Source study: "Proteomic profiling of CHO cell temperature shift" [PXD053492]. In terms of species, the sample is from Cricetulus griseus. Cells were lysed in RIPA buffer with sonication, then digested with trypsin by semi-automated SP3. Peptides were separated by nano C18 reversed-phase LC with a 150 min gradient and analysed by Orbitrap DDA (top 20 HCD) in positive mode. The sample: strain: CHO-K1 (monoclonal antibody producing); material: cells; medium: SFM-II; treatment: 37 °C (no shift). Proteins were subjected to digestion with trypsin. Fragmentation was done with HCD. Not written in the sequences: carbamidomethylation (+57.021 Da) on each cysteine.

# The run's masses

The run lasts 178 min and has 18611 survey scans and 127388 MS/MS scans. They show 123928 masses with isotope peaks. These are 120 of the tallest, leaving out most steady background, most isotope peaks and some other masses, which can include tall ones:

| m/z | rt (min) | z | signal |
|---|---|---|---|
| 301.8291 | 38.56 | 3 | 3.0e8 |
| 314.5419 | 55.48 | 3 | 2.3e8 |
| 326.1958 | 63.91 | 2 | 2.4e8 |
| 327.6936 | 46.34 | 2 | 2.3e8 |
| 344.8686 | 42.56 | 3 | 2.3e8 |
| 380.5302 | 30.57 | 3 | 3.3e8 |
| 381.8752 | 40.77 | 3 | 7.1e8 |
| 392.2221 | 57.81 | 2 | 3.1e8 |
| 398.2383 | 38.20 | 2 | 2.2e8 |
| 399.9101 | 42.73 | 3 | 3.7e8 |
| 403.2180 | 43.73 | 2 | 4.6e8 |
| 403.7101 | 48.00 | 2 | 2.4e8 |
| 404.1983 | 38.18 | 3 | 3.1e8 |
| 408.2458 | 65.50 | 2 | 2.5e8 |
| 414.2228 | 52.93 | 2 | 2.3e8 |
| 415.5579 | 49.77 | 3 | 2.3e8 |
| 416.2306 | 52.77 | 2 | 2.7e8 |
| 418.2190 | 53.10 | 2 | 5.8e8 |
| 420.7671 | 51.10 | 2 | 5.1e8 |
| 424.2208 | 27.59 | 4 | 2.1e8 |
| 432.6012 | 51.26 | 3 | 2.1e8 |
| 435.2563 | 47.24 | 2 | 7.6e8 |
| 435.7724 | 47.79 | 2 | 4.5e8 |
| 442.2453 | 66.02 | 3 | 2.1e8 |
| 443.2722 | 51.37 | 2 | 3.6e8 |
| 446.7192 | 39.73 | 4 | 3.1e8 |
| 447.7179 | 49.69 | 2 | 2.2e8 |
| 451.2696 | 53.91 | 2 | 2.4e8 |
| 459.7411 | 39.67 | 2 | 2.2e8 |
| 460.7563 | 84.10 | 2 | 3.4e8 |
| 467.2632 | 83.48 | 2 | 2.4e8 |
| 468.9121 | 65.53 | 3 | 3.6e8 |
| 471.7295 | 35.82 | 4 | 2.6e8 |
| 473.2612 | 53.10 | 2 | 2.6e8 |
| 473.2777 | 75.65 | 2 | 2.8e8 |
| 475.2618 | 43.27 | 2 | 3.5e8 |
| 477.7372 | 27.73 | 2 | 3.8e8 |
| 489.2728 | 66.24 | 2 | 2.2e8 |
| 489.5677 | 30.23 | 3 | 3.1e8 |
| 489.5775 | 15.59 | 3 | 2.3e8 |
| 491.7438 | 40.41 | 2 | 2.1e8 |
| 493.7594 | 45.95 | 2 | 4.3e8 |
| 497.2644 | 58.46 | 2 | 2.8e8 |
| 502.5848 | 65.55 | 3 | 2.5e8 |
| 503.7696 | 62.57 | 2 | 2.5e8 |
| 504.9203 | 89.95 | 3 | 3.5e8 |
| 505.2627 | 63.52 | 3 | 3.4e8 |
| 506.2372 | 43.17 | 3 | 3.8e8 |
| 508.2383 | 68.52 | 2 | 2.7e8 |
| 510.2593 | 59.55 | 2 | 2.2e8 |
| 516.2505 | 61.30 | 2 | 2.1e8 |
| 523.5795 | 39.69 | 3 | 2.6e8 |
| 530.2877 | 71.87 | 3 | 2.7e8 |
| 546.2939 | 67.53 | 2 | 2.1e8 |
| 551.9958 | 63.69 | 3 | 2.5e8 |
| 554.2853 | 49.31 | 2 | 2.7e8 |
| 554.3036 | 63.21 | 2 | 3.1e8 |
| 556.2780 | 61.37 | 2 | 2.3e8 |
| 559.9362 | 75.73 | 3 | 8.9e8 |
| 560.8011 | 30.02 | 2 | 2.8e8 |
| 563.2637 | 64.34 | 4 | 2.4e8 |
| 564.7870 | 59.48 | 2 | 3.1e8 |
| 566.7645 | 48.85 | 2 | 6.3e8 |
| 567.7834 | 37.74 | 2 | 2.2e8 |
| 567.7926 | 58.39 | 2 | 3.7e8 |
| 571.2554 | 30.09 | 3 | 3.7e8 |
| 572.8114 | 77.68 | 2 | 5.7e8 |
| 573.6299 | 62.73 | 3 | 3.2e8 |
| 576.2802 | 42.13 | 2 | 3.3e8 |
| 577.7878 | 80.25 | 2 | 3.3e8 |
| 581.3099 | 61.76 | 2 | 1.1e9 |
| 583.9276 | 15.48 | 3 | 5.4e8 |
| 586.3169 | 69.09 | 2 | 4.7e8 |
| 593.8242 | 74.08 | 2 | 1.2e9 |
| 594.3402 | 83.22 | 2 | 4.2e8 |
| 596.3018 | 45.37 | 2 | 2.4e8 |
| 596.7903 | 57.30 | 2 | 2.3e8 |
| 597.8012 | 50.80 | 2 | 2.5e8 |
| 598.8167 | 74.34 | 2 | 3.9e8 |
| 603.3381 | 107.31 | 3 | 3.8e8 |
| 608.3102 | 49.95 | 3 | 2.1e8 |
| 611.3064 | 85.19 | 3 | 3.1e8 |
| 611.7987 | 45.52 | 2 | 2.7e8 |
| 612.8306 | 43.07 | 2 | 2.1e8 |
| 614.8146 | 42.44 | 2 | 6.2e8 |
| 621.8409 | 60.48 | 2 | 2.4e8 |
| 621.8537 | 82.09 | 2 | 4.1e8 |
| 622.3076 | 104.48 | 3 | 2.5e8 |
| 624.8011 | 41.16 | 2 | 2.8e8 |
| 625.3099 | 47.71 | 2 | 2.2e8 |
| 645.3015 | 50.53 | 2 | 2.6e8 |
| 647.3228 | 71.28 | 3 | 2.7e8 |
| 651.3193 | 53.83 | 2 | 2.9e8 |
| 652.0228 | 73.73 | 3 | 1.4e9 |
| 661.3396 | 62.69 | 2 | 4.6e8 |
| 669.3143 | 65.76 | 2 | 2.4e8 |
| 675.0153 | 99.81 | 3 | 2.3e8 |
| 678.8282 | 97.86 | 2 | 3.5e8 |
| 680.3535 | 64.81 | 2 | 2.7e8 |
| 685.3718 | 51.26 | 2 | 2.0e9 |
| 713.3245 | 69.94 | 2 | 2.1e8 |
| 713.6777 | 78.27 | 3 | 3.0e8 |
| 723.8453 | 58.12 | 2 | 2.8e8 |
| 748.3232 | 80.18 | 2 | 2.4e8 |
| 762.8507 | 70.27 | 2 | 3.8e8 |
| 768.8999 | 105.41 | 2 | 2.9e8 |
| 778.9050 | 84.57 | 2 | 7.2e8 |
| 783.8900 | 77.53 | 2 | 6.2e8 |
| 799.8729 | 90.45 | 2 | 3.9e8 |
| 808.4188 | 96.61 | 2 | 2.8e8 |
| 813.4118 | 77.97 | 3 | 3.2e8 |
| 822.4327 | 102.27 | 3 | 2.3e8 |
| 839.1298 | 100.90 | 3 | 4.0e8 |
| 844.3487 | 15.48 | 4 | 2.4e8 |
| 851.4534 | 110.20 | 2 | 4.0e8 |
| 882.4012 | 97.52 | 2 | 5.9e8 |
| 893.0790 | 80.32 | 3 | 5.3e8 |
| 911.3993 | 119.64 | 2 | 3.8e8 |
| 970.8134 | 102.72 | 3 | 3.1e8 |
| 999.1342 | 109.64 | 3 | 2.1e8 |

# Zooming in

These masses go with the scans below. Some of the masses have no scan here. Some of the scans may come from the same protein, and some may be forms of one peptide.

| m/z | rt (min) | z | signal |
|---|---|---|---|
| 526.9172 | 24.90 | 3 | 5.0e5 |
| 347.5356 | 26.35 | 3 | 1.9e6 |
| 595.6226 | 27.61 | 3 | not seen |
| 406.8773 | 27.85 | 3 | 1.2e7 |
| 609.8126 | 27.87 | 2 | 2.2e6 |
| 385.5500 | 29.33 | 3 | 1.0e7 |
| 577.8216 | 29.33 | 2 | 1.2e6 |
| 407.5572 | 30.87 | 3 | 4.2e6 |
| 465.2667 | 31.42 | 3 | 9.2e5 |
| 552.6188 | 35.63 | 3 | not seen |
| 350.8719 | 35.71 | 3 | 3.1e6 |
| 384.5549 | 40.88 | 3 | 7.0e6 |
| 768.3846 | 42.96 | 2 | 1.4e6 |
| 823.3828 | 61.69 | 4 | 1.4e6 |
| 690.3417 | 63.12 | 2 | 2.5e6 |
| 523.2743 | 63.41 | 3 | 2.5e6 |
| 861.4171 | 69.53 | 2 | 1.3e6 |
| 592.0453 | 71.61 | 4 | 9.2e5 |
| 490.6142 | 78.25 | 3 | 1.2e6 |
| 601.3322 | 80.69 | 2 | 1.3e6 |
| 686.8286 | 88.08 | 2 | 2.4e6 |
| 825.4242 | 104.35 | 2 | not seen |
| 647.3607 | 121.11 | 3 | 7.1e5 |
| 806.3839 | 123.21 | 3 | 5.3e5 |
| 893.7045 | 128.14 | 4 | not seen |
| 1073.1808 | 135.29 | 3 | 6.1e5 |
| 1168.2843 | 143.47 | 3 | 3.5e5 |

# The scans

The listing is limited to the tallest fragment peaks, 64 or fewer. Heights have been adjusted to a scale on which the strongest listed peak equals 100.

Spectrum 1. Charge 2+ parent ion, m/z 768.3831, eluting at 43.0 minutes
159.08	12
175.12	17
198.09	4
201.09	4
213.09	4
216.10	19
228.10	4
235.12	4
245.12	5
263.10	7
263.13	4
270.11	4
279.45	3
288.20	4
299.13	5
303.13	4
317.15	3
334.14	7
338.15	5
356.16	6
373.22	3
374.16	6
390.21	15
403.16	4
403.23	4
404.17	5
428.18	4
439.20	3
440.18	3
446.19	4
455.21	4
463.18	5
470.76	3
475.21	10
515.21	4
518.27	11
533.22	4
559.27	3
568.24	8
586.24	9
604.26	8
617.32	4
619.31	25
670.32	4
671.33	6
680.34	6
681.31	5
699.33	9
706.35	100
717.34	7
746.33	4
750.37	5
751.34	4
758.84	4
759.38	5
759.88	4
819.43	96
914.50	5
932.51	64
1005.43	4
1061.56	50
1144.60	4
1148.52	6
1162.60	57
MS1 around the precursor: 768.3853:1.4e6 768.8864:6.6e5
Proposed peptides:
#1 ASSQTEILSTQSQR [99%]
Protein: Golgin subfamily B member 1 isoform X11 (Golgb1, A0A9J7JGC2)
Fragment matches:
175.12 → y1
390.21 → y3
518.27 → y4
619.31 → y5
706.35 → y6
819.43 → y7
932.51 → y8
1061.56 → y9
1162.60 → y10
159.08 → b2
374.16 → b4
475.21 → b5
604.26 → b6
717.34 → b7
914.50 → y8-H2O
1144.60 → y10-H2O
680.34 → y12-H2O^2
228.10 → b3-H2O
356.16 → b4-H2O
586.24 → b6-H2O
699.33 → b7-H2O
759.38 → precursor-H2O^2
759.88 → precursor-NH3^2
198.09 → int SQ-H2O
216.10 → int SQ
299.13 → int SQT-H2O
303.13 → int SSQ
317.15 → int SQT
446.19 → int SQTE

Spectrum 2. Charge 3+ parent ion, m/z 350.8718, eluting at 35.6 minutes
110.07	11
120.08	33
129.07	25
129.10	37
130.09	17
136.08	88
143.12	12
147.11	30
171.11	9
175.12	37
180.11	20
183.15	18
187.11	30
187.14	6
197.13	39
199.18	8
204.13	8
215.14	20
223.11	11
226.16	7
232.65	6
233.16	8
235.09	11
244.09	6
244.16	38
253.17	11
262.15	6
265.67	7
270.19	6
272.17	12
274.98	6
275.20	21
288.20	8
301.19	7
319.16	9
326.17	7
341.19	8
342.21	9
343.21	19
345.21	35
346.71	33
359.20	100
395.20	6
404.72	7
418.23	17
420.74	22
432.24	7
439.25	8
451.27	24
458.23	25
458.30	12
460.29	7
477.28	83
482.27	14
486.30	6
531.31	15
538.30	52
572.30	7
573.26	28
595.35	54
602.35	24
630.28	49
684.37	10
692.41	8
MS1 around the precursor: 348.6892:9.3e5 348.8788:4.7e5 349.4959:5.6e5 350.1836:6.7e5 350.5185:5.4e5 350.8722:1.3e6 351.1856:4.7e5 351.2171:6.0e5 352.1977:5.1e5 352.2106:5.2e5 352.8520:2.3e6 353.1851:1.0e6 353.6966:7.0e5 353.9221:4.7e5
Proposed peptides:
#1 PLRPLDPSR [99%]
Protein: Eukaryotic translation initiation factor 4, gamma 1 (Eif4g1, A0A8C2QPL5)
Fragment matches:
175.12 → y1
262.15 → y2
359.20 → y3
180.11 → y3^2
684.37 → y6
420.74 → y7^2
477.28 → y8^2
232.65 → b4^2
692.41 → b6
346.71 → b6^2
341.19 → y3-H2O
183.15 → a2
326.17 → int PLD
482.27 → int RPLD

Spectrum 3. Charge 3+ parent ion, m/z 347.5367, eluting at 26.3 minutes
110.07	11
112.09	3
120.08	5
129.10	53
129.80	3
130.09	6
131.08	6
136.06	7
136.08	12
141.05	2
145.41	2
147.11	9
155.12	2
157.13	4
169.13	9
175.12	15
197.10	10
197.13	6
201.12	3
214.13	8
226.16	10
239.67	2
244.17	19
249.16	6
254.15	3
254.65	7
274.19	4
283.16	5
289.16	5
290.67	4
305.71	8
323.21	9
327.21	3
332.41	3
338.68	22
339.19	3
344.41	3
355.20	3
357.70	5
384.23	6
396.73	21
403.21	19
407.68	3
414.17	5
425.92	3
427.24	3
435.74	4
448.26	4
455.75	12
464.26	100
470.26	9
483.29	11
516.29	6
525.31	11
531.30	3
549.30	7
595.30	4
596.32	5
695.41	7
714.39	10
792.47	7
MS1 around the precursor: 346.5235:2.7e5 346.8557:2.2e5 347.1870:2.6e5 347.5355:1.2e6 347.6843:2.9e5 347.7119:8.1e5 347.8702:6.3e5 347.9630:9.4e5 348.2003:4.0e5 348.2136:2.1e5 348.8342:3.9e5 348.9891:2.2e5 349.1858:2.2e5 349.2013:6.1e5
Proposed peptides:
#1 LGRPTLNNR [99%]
Protein: Eukaryotic translation initiation factor 4, gamma 1 (Eif4g1, A0A8C2QPL5)
Fragment matches:
175.12 → y1
289.16 → y2
403.21 → y3
516.29 → y4
714.39 → y6
357.70 → y6^2
464.26 → y8^2
327.21 → b3
525.31 → b5
427.24 → y7-NH3^2
455.75 → y8-NH3^2
254.15 → b5-H2O^2
112.09 → imm. R-NH3

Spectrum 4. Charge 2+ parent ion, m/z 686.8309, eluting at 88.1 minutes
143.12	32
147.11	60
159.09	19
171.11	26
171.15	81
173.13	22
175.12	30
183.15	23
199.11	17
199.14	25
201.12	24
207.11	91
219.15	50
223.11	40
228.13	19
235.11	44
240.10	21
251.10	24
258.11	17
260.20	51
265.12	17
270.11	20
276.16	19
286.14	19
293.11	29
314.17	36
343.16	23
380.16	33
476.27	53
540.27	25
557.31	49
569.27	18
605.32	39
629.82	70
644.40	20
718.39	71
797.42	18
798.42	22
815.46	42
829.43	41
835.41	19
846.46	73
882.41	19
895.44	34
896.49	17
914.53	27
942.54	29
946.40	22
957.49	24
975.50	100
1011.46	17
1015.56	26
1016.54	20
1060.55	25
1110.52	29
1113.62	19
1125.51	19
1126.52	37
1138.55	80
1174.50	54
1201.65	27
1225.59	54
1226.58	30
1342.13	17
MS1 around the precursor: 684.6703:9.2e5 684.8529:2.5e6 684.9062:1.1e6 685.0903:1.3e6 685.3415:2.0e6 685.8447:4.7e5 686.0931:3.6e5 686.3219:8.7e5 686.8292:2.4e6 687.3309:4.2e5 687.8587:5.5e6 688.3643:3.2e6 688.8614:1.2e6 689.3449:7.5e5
Proposed peptides:
#1 FSYEQLETDLK [99%]
Protein: Golgin subfamily B member 1 isoform X11 (Golgb1, A0A9J7JGC2)
Fragment matches:
147.11 → y1
260.20 → y2
476.27 → y4
605.32 → y5
718.39 → y6
846.46 → y7
975.50 → y8
1138.55 → y9
1225.59 → y10
235.11 → b2
829.43 → y7-NH3
957.49 → y8-H2O
380.16 → b3-H2O
207.11 → a2

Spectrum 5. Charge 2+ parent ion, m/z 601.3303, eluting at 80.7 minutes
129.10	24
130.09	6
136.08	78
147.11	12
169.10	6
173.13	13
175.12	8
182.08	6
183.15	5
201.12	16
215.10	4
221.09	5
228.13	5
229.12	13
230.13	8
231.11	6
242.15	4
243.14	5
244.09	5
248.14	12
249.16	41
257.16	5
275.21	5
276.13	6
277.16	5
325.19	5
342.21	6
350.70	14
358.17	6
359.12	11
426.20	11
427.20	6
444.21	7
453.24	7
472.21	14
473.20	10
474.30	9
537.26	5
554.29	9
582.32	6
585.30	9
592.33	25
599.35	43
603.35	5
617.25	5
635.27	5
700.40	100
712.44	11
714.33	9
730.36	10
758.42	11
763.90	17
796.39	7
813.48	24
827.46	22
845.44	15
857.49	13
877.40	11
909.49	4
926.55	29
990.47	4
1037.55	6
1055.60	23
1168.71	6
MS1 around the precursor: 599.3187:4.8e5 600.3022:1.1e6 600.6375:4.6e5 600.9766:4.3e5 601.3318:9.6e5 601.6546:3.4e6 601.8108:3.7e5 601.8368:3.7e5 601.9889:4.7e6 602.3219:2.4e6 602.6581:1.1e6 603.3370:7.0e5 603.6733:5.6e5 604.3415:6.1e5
Proposed peptides:
#1 QFVDIPNLQK [95%]
Protein: Golgin subfamily B member 1 isoform X11 (Golgb1, A0A9J7JGC2)
Fragment matches:
147.11 → y1
599.35 → y5
712.44 → y6
827.46 → y7
276.13 → b2
129.10 → y1-H2O
130.09 → y1-NH3
257.16 → y2-H2O
582.32 → y5-NH3
358.17 → b3-NH3
473.20 → b4-NH3
585.30 → b5-H2O
796.39 → b7-H2O
909.49 → b8-H2O
1037.55 → b9-H2O
248.14 → a2
592.33 → precursor-H2O^2
325.19 → int IPN
453.24 → int PNLQ
Likely co-fragmented peptide: IYGADDIELLPEAQKK, charge 3, m/z 601.65; its peaks: y2 275.21, b2 277.16, y4 474.30, b6 635.27, y6 700.40, y7 813.48, b8 877.40, b9 990.47, y9 1055.60

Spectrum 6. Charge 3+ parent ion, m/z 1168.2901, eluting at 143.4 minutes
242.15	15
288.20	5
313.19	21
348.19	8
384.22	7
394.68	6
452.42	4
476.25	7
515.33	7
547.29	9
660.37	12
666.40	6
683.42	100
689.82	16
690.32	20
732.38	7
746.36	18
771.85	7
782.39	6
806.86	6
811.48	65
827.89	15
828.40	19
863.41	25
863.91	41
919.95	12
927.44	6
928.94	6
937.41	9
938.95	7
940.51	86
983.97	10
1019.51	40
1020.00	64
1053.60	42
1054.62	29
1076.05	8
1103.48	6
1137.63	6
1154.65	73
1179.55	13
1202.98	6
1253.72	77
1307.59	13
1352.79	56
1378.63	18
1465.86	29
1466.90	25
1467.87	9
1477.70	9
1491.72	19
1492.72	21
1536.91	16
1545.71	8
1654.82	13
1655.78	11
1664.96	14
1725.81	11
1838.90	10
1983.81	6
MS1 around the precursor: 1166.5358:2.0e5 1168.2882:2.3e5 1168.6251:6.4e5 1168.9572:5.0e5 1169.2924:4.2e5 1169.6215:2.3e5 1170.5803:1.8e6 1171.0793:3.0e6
Proposed peptides:
#1 YLCDEQKELQALYALQALVVTLEQPANLLR [99%]
Protein: Eukaryotic translation initiation factor 4, gamma 1 (Eif4g1, A0A8C2QPL5)
Fragment matches:
288.20 → y2
515.33 → y4
683.42 → y6
811.48 → y7
940.51 → y8
1053.60 → y9
1154.65 → y10
1253.72 → y11
1352.79 → y12
1465.86 → y13
1536.91 → y14
1664.96 → y15
937.41 → b7
1179.55 → b9
1307.59 → b10
1378.63 → b11
689.82 → b11^2
1491.72 → b12
746.36 → b12^2
827.89 → b13^2
1725.81 → b14
863.41 → b14^2
1838.90 → b15
919.95 → b15^2
983.97 → b16^2
1019.51 → b17^2
1076.05 → b18^2
666.40 → y6-NH3
1137.63 → y10-NH3
1054.62 → y19-NH3^2
242.15 → int LQ
313.19 → int LQA
348.19 → int ALY
384.22 → int ALQA
690.32 → b11^2 iso1
828.40 → b13^2 iso1
863.91 → b14^2 iso1
1492.72 → b12 iso1

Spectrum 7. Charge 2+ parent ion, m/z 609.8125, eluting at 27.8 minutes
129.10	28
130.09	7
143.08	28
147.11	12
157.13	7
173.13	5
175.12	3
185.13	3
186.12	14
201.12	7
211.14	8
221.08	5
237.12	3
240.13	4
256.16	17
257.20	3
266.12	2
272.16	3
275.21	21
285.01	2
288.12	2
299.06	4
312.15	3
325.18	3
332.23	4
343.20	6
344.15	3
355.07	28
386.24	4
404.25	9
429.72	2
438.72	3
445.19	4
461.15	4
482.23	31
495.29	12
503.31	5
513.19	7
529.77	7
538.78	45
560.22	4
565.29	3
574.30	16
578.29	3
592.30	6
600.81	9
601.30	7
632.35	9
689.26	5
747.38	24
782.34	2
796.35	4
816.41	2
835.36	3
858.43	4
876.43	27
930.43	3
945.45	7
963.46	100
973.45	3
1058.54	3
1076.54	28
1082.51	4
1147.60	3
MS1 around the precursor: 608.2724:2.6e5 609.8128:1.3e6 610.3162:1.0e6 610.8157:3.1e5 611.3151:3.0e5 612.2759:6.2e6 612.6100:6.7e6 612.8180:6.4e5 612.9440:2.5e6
Proposed peptides:
#1 AALSEDEVEKK [99%]
Protein: Eukaryotic translation initiation factor 4, gamma 1 (Eif4g1, A0A8C2QPL5)
Fragment matches:
147.11 → y1
275.21 → y2
404.25 → y3
503.31 → y4
632.35 → y5
747.38 → y6
876.43 → y7
438.72 → y7^2
963.46 → y8
482.23 → y8^2
1076.54 → y9
538.78 → y9^2
574.30 → y10^2
143.08 → b2
256.16 → b3
343.20 → b4
129.10 → y1-H2O
130.09 → y1-NH3
257.20 → y2-H2O
386.24 → y3-H2O
858.43 → y7-H2O
429.72 → y7-H2O^2
945.45 → y8-H2O
1058.54 → y9-H2O
529.77 → y9-H2O^2
565.29 → y10-H2O^2
325.18 → b4-H2O
600.81 → precursor-H2O^2
601.30 → precursor-NH3^2
157.13 → int AL-CO
173.13 → int LS-CO
185.13 → int AL
201.12 → int LS
272.16 → int ALS
344.15 → int DEV
445.19 → int LSED
461.15 → int SEDE

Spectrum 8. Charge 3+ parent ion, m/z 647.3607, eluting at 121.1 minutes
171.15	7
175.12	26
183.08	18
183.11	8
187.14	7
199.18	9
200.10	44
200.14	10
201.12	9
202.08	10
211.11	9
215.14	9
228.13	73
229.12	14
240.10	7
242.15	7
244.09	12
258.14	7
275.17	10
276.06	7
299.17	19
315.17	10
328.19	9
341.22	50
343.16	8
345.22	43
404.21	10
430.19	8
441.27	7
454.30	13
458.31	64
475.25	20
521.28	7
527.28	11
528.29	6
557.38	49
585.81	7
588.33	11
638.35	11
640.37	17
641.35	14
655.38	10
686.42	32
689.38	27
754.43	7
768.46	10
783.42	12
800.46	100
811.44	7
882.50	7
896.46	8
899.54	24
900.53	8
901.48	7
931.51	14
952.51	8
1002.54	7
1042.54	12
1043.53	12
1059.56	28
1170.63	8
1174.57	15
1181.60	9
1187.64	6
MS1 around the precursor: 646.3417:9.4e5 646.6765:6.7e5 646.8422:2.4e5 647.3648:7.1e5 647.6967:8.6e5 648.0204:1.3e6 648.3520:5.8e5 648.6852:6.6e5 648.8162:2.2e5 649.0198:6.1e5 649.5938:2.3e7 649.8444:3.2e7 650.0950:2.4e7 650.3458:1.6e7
Proposed peptides:
#1 AQVVELLQQELTLAEQK [99%]
Protein: Golgin subfamily B member 1 isoform X11 (Golgb1, A0A9J7JGC2)
Fragment matches:
275.17 → y2
404.21 → y3
475.25 → y4
588.33 → y5
689.38 → y6
931.51 → y8
1059.56 → y9
1187.64 → y10
200.10 → b2
299.17 → b3
527.28 → b5
640.37 → b6
258.14 → y2-NH3
1042.54 → y9-NH3
521.28 → y9-H2O^2
585.81 → y10-NH3^2
183.08 → b2-NH3
641.35 → precursor-H2O^3
441.27 → int VVEL
1043.53 → y9-NH3 iso1
Likely co-fragmented peptide: LNIISNLDCVNEVIGIR, charge 3, m/z 648.02; its peaks: y1 175.12, b2 228.13, b3 341.22, y3 345.22, b4 454.30, y4 458.31, y5 557.38, b6 655.38, y6 686.42, b7 768.46, y7 800.46

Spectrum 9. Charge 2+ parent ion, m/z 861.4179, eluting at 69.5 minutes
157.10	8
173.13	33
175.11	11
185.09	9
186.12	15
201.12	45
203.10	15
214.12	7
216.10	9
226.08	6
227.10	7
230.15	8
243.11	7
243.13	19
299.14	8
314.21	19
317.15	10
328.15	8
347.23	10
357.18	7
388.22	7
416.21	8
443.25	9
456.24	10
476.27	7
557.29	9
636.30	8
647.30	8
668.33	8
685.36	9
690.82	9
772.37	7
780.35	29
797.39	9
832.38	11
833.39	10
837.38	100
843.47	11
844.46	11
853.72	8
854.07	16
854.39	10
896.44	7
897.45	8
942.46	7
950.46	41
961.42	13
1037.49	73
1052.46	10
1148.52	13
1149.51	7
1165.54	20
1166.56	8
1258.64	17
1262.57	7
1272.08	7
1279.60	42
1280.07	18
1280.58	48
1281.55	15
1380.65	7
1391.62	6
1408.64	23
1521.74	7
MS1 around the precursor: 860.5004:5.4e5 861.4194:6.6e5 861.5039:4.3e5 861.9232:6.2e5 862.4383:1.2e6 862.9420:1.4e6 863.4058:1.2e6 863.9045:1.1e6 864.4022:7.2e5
Proposed peptides:
#1 SLLENQSLGGSCESLK [99%]
Protein: Golgin subfamily B member 1 isoform X11 (Golgb1, A0A9J7JGC2)
Fragment matches:
347.23 → y3
476.27 → y4
636.30 → y5
780.35 → y7
837.38 → y8
950.46 → y9
1037.49 → y10
1165.54 → y11
1279.60 → y12
1408.64 → y13
201.12 → b2
314.21 → b3
443.25 → b4
557.29 → b5
685.36 → b6
772.37 → b7
1148.52 → y11-NH3
1262.57 → y12-NH3
1391.62 → y13-NH3
668.33 → b6-NH3
173.13 → a2
216.10 → int QS
243.11 → int NQ
243.13 → int LE
357.18 → int LEN

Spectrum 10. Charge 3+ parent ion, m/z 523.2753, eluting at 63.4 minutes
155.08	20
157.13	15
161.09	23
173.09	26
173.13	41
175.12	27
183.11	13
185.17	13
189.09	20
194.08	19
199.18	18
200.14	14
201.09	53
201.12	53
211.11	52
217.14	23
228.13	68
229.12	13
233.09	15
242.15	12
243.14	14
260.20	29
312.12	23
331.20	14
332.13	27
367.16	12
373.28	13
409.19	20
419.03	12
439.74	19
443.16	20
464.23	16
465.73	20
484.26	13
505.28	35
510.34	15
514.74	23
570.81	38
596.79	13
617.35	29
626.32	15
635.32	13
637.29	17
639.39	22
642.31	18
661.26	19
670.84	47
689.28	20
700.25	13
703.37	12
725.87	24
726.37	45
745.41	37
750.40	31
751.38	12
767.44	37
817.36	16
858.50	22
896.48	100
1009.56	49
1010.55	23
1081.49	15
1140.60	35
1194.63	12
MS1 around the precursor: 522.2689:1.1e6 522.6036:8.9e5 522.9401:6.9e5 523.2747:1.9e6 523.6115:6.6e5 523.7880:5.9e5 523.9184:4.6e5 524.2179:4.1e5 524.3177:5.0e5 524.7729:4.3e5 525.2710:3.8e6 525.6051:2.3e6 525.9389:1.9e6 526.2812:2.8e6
Proposed peptides:
#1 VQAEMLEQEHLIK [99%]
Protein: Golgin subfamily B member 1 isoform X11 (Golgb1, A0A9J7JGC2)
Fragment matches:
260.20 → y2
373.28 → y3
510.34 → y4
639.39 → y5
767.44 → y6
896.48 → y7
1009.56 → y8
505.28 → y8^2
1140.60 → y9
570.81 → y9^2
635.32 → y10^2
670.84 → y11^2
228.13 → b2
439.74 → y7-H2O^2
626.32 → y10-H2O^2
725.87 → y12-H2O^2
726.37 → y12-NH3^2
211.11 → b2-NH3
200.14 → a2
173.09 → int AE-CO
201.09 → int AE
243.14 → int LE
332.13 → int AEM

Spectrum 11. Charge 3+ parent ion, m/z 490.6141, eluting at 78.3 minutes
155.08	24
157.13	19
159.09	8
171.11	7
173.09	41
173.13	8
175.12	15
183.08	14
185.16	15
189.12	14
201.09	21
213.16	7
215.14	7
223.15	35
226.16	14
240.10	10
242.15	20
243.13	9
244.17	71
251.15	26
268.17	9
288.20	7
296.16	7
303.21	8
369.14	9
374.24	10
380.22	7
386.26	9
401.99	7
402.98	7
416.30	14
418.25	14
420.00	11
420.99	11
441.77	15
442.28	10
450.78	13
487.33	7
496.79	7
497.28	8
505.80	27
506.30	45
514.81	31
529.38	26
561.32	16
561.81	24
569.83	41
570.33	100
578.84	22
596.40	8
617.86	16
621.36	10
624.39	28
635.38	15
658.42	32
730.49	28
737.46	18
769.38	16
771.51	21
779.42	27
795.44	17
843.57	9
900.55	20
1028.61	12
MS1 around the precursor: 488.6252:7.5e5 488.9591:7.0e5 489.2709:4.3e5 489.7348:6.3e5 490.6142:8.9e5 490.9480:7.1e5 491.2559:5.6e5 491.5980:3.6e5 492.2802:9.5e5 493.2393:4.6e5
Proposed peptides:
#1 EALQQELELLRK [99%]
Protein: Golgin subfamily B member 1 isoform X11 (Golgb1, A0A9J7JGC2)
Fragment matches:
303.21 → y2
416.30 → y3
529.38 → y4
658.42 → y5
771.51 → y6
386.26 → y6^2
900.55 → y7
450.78 → y7^2
1028.61 → y8
514.81 → y8^2
578.84 → y9^2
635.38 → y10^2
201.09 → b2
441.77 → y7-H2O^2
505.80 → y8-H2O^2
506.30 → y8-NH3^2
569.83 → y9-H2O^2
570.33 → y9-NH3^2
183.08 → b2-H2O
296.16 → b3-H2O
173.09 → a2
215.14 → int EL-CO
242.15 → int LQ
243.13 → int EL

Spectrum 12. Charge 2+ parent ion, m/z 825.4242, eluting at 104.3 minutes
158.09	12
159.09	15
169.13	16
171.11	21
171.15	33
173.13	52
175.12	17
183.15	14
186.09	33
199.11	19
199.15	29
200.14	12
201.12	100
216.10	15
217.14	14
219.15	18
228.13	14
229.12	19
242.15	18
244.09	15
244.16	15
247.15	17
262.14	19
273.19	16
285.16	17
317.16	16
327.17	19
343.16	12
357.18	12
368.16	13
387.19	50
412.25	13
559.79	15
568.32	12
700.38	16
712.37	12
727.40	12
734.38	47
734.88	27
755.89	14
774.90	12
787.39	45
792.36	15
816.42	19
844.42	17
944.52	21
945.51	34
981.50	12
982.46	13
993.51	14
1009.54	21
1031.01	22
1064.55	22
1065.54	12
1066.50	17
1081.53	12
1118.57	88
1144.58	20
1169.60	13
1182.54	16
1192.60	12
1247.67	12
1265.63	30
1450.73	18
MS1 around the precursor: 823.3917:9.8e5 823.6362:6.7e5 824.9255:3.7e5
Proposed peptides: no confident match

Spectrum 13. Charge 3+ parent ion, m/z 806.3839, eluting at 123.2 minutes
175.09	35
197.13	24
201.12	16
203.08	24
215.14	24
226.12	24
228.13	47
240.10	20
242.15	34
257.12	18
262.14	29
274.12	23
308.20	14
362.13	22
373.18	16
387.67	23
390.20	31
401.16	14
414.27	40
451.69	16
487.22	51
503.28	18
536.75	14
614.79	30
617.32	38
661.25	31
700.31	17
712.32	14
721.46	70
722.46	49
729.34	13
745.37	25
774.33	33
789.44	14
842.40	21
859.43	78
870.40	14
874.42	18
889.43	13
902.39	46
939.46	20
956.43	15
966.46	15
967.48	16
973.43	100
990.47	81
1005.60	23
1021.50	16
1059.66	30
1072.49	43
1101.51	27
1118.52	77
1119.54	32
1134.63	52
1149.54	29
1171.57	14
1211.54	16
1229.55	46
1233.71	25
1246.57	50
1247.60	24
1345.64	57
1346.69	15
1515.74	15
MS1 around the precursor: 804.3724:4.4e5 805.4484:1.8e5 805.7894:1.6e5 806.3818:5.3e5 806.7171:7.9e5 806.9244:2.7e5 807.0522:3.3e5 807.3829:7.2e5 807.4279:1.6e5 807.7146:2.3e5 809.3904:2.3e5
Proposed peptides:
#1 MAAEEELQAVVQQMNQNLQDK [99%]
Protein: Golgin subfamily B member 1 isoform X11 (Golgb1, A0A9J7JGC2)
Fragment matches:
262.14 → y2
390.20 → y3
503.28 → y4
617.32 → y5
745.37 → y6
859.43 → y7
990.47 → y8
1118.52 → y9
1246.57 → y10
1345.64 → y11
1515.74 → y13
203.08 → b2
274.12 → b3
661.25 → b6
774.33 → b7
902.39 → b8
973.43 → b9
1072.49 → b10
1171.57 → b11
373.18 → y3-NH3
842.40 → y7-NH3
487.22 → y8-NH3^2
1101.51 → y9-NH3
1229.55 → y10-NH3
614.79 → y10-H2O^2
175.09 → a2
228.13 → int VQ
242.15 → int LQ
257.12 → int QQ
401.16 → int AAEE

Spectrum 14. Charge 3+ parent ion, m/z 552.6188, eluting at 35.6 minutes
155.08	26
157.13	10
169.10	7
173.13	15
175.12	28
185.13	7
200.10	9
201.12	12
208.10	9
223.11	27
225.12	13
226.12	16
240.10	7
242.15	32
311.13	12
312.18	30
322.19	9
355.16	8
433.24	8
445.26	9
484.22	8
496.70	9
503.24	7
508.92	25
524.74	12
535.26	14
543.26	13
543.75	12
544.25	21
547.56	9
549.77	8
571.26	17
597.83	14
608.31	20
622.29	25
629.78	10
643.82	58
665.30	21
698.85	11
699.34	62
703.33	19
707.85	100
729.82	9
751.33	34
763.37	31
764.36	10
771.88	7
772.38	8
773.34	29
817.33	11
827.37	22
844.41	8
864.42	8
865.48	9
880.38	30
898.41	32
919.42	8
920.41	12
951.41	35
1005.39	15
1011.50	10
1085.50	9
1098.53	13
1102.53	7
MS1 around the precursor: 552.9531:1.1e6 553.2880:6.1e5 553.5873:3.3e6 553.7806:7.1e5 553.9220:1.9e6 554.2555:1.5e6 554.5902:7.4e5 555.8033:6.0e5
Proposed peptides:
#1 LQQALPTENTDNRR [99%]
Protein: Eukaryotic translation initiation factor 4, gamma 1 (Eif4g1, A0A8C2QPL5)
Fragment matches:
175.12 → y1
445.26 → y3
503.24 → y8^2
1102.53 → y9
608.31 → y10^2
643.82 → y11^2
707.85 → y12^2
771.88 → y13^2
242.15 → b2
543.26 → y4-NH3
1085.50 → y9-NH3
698.85 → y12-H2O^2
699.34 → y12-NH3^2
763.37 → y13-NH3^2
225.12 → b2-NH3

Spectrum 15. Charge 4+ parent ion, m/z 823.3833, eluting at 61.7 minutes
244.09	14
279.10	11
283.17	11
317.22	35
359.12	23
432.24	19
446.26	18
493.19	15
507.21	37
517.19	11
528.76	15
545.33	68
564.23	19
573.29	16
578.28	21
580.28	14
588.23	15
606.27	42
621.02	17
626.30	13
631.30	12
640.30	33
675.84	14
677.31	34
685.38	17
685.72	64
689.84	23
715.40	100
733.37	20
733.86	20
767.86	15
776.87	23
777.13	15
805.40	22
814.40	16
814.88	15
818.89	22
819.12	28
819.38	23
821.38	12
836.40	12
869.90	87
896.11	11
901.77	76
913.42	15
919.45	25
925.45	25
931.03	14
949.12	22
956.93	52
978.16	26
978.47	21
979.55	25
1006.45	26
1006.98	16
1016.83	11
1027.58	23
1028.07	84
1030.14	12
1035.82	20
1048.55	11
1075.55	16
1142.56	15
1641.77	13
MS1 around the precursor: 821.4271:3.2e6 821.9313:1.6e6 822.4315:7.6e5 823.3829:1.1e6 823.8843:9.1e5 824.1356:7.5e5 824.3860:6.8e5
Proposed peptides:
#1 DAGDSAAPVKETHVSSPPSAGSGEHWTADLEGK [90%]
Protein: Golgin subfamily B member 1 isoform X11 (Golgb1, A0A9J7JGC2)
Fragment matches:
446.26 → y4
733.37 → y7
919.45 → y8
528.76 → y9^2
1641.77 → y16
821.38 → y16^2
869.90 → y17^2
580.28 → y17^3
913.42 → y18^2
956.93 → y19^2
836.40 → y24^3
901.77 → y26^3
925.45 → y27^3
949.12 → y28^3
244.09 → b3
359.12 → b4
517.19 → b6
588.23 → b7
640.30 → b13^2
689.84 → b14^2
776.87 → b16^2
631.30 → b13-H2O^2
767.86 → b16-H2O^2
818.89 → precursor-H2O^4
819.12 → precursor-NH3^4
819.38 → precursor-NH3^4 iso1

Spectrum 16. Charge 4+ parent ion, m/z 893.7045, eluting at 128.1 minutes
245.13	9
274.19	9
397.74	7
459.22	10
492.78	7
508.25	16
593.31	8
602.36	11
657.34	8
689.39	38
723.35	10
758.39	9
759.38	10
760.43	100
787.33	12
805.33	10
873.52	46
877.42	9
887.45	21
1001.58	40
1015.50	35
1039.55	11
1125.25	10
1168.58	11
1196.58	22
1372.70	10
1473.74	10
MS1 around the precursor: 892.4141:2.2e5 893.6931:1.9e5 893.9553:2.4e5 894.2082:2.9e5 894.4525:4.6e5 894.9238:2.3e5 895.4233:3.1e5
Proposed peptides:
#1 LLKEDSSNQPVFDWIEANLNEQQIASNTLVR [90%]
Protein: Eukaryotic translation initiation factor 4, gamma 1 (Eif4g1, A0A8C2QPL5)
Fragment matches:
274.19 → y2
602.36 → y5
689.39 → y6
760.43 → y7
873.52 → y8
1001.58 → y9
1372.70 → y12
887.45 → b8
1015.50 → b9
508.25 → b9^2
1473.74 → b13
492.78 → y9-NH3^2
459.22 → int PVFD

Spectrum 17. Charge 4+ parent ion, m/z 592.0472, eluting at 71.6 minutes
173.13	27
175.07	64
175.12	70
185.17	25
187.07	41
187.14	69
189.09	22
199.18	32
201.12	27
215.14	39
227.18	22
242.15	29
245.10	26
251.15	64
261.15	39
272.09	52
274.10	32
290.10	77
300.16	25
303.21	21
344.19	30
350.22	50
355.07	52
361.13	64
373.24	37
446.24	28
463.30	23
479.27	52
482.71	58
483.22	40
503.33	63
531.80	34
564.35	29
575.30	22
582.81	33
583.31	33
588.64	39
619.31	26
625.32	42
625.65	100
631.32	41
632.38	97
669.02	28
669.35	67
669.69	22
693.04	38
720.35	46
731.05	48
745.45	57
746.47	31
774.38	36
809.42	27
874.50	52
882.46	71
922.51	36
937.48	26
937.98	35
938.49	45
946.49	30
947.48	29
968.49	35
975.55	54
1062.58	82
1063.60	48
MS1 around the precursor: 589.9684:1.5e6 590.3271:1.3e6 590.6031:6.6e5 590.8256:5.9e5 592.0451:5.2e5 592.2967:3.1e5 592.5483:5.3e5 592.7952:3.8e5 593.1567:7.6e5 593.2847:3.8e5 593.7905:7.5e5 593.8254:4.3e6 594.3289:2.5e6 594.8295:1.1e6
Proposed peptides:
#1 SSDALQGDKQCLSTELESLKR [99%]
Protein: Golgin subfamily B member 1 isoform X11 (Golgb1, A0A9J7JGC2)
Fragment matches:
175.12 → y1
303.21 → y2
503.33 → y4
632.38 → y5
745.45 → y6
373.24 → y6^2
874.50 → y7
975.55 → y8
1062.58 → y9
531.80 → y9^2
882.46 → y15^2
588.64 → y15^3
946.49 → y16^2
631.32 → y16^3
669.02 → y17^3
731.05 → y19^3
175.07 → b2
290.10 → b3
361.13 → b4
479.27 → y8-H2O^2
937.48 → y16-H2O^2
937.98 → y16-NH3^2
272.09 → b3-H2O
173.13 → int LS-CO
187.07 → int DA
189.09 → int ST
201.12 → int LS
242.15 → int LQ
274.10 → int SDA
300.16 → int DAL
938.49 → y16-NH3^2 iso1

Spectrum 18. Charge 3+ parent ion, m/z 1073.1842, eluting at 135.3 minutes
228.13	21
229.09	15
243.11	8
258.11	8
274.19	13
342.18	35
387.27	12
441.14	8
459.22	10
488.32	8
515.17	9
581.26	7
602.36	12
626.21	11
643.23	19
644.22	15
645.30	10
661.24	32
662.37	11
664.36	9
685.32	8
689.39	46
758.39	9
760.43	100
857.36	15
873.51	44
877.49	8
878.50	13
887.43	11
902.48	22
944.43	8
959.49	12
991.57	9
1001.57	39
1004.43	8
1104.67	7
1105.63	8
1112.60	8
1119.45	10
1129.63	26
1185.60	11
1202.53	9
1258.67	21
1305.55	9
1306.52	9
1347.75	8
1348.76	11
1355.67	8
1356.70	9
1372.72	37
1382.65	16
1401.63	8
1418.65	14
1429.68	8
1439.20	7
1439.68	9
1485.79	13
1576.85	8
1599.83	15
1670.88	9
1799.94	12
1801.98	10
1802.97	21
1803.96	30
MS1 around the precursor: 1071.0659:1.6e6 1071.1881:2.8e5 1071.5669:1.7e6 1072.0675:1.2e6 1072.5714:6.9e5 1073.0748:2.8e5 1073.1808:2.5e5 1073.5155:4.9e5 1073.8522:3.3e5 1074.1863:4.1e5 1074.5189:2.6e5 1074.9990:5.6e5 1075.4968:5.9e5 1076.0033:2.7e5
Against scan 16, this peptide measures about 354.26 Da lighter. The peaks in common include that scan's y2, y5, y6, y7, y8, y9 and y12. Moved by the same mass: that scan's b9 to 661.24 (b6 here).
Proposed peptides:
#1 EDSSNQPVFDWIEANLNEQQIASNTLVR [99%]
Protein: Eukaryotic translation initiation factor 4, gamma 1 (Eif4g1, A0A8C2QPL5)
Fragment matches:
274.19 → y2
387.27 → y3
488.32 → y4
602.36 → y5
689.39 → y6
760.43 → y7
873.51 → y8
1001.57 → y9
1129.63 → y10
1258.67 → y11
1372.72 → y12
1485.79 → y13
1599.83 → y14
1670.88 → y15
1799.94 → y16
661.24 → b6
857.36 → b8
1004.43 → b9
1119.45 → b10
1305.55 → b11
1112.60 → y10-NH3
1355.67 → y12-NH3
515.17 → b5-H2O
643.23 → b6-H2O
644.22 → b6-NH3
228.13 → int NL
243.11 → int NQ
258.11 → int EQ
342.18 → int NLN
459.22 → int PVFD
645.30 → int PVFDW
758.39 → int PVFDWI

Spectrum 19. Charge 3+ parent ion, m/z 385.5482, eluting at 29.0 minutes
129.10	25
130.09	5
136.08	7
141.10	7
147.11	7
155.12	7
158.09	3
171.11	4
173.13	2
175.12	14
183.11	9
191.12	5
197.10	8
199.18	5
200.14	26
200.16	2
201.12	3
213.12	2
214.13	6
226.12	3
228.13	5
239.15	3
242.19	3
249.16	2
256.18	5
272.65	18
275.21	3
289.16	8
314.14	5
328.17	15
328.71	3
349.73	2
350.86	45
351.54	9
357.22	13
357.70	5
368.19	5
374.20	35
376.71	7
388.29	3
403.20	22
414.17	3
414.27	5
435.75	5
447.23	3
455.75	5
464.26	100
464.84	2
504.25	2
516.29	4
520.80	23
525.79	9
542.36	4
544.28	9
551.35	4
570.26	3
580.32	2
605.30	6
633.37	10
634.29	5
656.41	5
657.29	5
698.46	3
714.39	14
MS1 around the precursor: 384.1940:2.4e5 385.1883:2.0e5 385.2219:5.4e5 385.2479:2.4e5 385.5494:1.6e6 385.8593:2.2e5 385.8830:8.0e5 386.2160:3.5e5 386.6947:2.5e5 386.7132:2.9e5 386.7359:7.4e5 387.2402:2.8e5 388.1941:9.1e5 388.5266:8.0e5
Against scan 3, the neutral mass is about 114.03 Da heavier. Recurring here: that scan's y1, y2, y3, y4, y6, y6^2 and y8^2.
Proposed peptides:
#1 NLGRPTLNNR [99%]
Protein: Eukaryotic translation initiation factor 4, gamma 1 (Eif4g1, A0A8C2QPL5)
Fragment matches:
175.12 → y1
289.16 → y2
403.20 → y3
516.29 → y4
714.39 → y6
357.70 → y6^2
435.75 → y7^2
464.26 → y8^2
520.80 → y9^2
228.13 → b2
158.09 → y1-NH3
455.75 → y8-NH3^2
200.14 → a2

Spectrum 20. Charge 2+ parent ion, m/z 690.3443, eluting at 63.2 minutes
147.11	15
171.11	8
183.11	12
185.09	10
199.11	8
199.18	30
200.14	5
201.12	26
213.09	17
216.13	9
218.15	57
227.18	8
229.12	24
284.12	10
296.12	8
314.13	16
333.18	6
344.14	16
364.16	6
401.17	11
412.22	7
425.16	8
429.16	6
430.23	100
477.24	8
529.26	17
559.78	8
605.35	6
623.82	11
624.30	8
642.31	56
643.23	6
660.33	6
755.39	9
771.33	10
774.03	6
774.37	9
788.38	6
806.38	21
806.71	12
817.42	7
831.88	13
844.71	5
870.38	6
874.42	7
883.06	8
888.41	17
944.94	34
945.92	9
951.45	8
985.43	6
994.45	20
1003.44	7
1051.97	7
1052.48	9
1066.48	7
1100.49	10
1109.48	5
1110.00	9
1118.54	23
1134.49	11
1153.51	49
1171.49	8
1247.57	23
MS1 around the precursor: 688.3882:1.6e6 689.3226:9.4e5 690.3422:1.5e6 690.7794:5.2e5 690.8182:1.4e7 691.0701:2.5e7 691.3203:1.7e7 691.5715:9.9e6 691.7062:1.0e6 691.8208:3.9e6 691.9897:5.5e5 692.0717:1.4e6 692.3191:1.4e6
Proposed peptides:
#1 IISDYQQLEDR [90%]
Protein: Golgin subfamily B member 1 isoform X11 (Golgb1, A0A9J7JGC2)
Fragment matches:
660.33 → y5
788.38 → y6
951.45 → y7
1066.48 → y8
1153.51 → y9
227.18 → b2
199.18 → a2
Likely co-fragmented peptide: IDDPTDSKPEDWDKPEHIPDPDAK, charge 4, m/z 690.82; its peaks: y1 147.11, y2 218.15, b2 229.12, y3 333.18, b3 344.14, y4 430.23, y6 642.31, y7 755.39, y10 1118.54

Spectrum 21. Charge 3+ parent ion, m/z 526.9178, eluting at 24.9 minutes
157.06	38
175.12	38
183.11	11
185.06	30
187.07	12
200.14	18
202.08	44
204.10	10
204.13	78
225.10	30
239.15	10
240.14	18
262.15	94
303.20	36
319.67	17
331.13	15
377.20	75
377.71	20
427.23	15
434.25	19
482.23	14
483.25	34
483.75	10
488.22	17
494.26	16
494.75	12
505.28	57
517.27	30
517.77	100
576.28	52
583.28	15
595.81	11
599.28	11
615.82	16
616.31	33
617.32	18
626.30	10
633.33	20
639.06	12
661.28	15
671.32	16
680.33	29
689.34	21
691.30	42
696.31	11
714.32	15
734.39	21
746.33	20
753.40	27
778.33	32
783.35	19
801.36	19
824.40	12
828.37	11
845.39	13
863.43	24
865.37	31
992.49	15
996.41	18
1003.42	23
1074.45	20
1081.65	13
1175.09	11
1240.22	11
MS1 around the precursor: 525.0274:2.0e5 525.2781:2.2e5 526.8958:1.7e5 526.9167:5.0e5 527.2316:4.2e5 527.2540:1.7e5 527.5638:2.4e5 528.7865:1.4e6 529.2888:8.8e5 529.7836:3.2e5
Proposed peptides:
#1 SNEQKEETQAMVGK [99%]
Protein: Golgin subfamily B member 1 isoform X11 (Golgb1, A0A9J7JGC2)
Fragment matches:
204.13 → y2
303.20 → y3
434.25 → y4
505.28 → y5
633.33 → y6
734.39 → y7
863.43 → y8
992.49 → y9
689.34 → y12^2
202.08 → b2
331.13 → b3
616.31 → y6-NH3
488.22 → y9-NH3^2
615.82 → y11-H2O^2
680.33 → y12-H2O^2
185.06 → b2-NH3
Likely co-fragmented peptide: SGISHTMSSDAQDSR, charge 3, m/z 526.90; its peaks: y1 175.12, y2 262.15, y5 576.28, b6 583.28, y6 691.30, b7 714.32, y7 778.33, y8 865.37, y9 996.41, b10 1003.42

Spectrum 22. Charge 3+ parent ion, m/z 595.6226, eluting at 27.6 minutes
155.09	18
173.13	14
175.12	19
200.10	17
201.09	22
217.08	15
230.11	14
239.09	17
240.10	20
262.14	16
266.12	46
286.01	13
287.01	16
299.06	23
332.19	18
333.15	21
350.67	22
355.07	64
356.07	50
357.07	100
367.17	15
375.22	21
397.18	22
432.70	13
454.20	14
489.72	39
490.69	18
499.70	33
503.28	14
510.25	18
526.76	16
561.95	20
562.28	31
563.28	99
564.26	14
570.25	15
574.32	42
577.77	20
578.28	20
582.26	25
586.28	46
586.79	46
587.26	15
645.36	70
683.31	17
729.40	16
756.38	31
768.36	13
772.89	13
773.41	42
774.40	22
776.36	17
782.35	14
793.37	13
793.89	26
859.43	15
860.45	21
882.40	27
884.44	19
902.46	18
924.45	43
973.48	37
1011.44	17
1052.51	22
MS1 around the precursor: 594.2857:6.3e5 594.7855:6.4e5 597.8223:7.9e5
Proposed peptides:
#1 TQHSQTQAEQAAQLDK with an M+1 precursor [99%]
Protein: Golgin subfamily B member 1 isoform X11 (Golgb1, A0A9J7JGC2)
Fragment matches:
262.14 → y2
375.22 → y3
503.28 → y4
574.32 → y5
645.36 → y6
773.41 → y7
902.46 → y8
973.48 → y9
230.11 → b2
367.17 → b3
454.20 → b4
582.26 → b5
683.31 → b6
882.40 → b8
1011.44 → b9
570.25 → b10^2
756.38 → y7-NH3
884.44 → y8-H2O
564.26 → b5-H2O
333.15 → b6-H2O^2
793.37 → b7-H2O
397.18 → b7-H2O^2
432.70 → b8-H2O^2

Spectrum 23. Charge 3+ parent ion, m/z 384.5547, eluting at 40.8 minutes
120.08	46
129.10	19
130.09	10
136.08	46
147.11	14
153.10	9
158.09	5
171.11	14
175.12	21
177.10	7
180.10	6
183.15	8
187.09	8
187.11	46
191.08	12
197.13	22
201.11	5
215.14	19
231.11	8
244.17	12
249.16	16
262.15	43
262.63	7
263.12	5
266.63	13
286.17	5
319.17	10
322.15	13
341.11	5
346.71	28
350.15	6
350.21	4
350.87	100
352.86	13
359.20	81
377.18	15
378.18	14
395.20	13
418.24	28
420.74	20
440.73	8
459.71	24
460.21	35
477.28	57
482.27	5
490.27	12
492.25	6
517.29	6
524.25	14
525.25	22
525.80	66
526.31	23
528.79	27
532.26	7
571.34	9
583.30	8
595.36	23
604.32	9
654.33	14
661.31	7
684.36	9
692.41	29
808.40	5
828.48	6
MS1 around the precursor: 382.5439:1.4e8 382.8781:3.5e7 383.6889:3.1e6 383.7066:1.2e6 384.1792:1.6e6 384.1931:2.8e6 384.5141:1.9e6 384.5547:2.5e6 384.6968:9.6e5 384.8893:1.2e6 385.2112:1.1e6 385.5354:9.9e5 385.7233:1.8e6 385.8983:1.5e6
Against scan 2, the neutral mass is about 101.05 Da heavier. Recurring here: scan 2's y1, y2, y3, y3^2, y6, y7^2 and y8^2.
Proposed peptides:
#1 TPLRPLDPSR [99%]
Protein: Eukaryotic translation initiation factor 4, gamma 1 (Eif4g1, A0A8C2QPL5)
Fragment matches:
175.12 → y1
262.15 → y2
359.20 → y3
180.10 → y3^2
684.36 → y6
420.74 → y7^2
477.28 → y8^2
525.80 → y9^2
350.87 → y9^3
158.09 → y1-NH3
517.29 → y9-NH3^2
171.11 → a2
482.27 → int RPLD
692.41 → int PLRPLD

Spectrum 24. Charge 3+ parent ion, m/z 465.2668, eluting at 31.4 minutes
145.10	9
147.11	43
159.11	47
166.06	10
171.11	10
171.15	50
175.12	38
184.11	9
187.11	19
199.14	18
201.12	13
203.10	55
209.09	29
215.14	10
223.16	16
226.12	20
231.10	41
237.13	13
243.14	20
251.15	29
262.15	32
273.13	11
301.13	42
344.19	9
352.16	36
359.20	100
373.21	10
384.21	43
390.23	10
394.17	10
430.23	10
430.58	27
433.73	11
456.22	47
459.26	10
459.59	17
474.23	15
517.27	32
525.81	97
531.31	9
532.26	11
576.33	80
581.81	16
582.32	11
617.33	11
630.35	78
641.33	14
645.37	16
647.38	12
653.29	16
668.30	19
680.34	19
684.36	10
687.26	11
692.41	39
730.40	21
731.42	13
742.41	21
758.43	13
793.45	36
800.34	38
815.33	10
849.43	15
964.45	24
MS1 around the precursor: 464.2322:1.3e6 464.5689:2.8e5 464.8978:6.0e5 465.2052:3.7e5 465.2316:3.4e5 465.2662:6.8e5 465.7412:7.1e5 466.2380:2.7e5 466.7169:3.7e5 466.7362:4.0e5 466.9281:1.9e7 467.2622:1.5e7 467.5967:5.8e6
Against scan 23, this peptide measures about 242.14 Da heavier. Shared peaks include scan 23's y1, y2, y3, y6 and y9^2.
Proposed peptides:
#1 NKTPLRPLDPSR [99%]
Protein: Eukaryotic translation initiation factor 4, gamma 1 (Eif4g1, A0A8C2QPL5)
Fragment matches:
175.12 → y1
262.15 → y2
359.20 → y3
474.23 → y4
684.36 → y6
525.81 → y9^2
576.33 → y10^2
243.14 → b2
344.19 → b3
456.22 → y4-H2O
226.12 → b2-NH3
692.41 → b6-H2O
459.59 → precursor-NH3^3

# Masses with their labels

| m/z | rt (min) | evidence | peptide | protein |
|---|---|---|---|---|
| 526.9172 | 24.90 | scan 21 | SNEQKEETQAMVGK | Golgb1 |
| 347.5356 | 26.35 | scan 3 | LGRPTLNNR | Eif4g1 |
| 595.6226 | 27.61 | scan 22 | TQHSQTQAEQAAQLDK with an M+1 precursor | Golgb1 |
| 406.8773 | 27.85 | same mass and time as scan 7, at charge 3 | AALSEDEVEKK | Eif4g1 |
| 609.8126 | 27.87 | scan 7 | AALSEDEVEKK | Eif4g1 |
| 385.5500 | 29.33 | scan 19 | NLGRPTLNNR | Eif4g1 |
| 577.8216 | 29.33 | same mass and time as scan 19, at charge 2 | NLGRPTLNNR | Eif4g1 |
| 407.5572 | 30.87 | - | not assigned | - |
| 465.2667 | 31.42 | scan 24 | NKTPLRPLDPSR | Eif4g1 |
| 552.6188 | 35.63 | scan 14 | LQQALPTENTDNRR | Eif4g1 |
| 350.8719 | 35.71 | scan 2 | PLRPLDPSR | Eif4g1 |
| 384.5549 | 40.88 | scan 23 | TPLRPLDPSR | Eif4g1 |
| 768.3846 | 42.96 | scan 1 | ASSQTEILSTQSQR | Golgb1 |
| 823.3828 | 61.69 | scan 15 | DAGDSAAPVKETHVSSPPSAGSGEHWTADLEGK | Golgb1 |
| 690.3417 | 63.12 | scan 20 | IISDYQQLEDR | Golgb1 |
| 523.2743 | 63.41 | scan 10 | VQAEMLEQEHLIK | Golgb1 |
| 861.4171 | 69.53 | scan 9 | SLLENQSLGGSCESLK | Golgb1 |
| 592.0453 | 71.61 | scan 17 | SSDALQGDKQCLSTELESLKR | Golgb1 |
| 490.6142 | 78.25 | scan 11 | EALQQELELLRK | Golgb1 |
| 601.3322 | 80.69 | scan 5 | QFVDIPNLQK | Golgb1 |
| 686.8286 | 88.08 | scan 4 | FSYEQLETDLK | Golgb1 |
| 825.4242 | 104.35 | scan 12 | not assigned | - |
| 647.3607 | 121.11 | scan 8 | AQVVELLQQELTLAEQK | Golgb1 |
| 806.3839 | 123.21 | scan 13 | MAAEEELQAVVQQMNQNLQDK | Golgb1 |
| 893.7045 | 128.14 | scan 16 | LLKEDSSNQPVFDWIEANLNEQQIASNTLVR | Eif4g1 |
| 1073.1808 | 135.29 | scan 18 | EDSSNQPVFDWIEANLNEQQIASNTLVR | Eif4g1 |
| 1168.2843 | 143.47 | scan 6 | YLCDEQKELQALYALQALVVTLEQPANLLR | Eif4g1 |

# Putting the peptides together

- Scans 1, 4, 5, 8, 9, 10, 11, 13, 15, 17, 20, 21 and 22: 13 peptides of Golgin subfamily B member 1 isoform X11 (Golgb1, A0A9J7JGC2). These scans cover residues 492-507, 922-938, 1086-1095, 1606-1617, 1715-1735, 1762-1794, 2054-2066, 2187-2202, 2407-2420, 2978-2988, 3100-3110, 3213-3233 and 3603-3616 of its 3866 residues.
- Scans 2, 3, 6, 7, 14, 16, 18, 19, 23 and 24: 10 peptides of Eukaryotic translation initiation factor 4, gamma 1 (Eif4g1, A0A8C2QPL5). These scans cover residues 643-654, 670-679, 1124-1137, 1231-1241, 1446-1476 and 1510-1539 of its 1596 residues.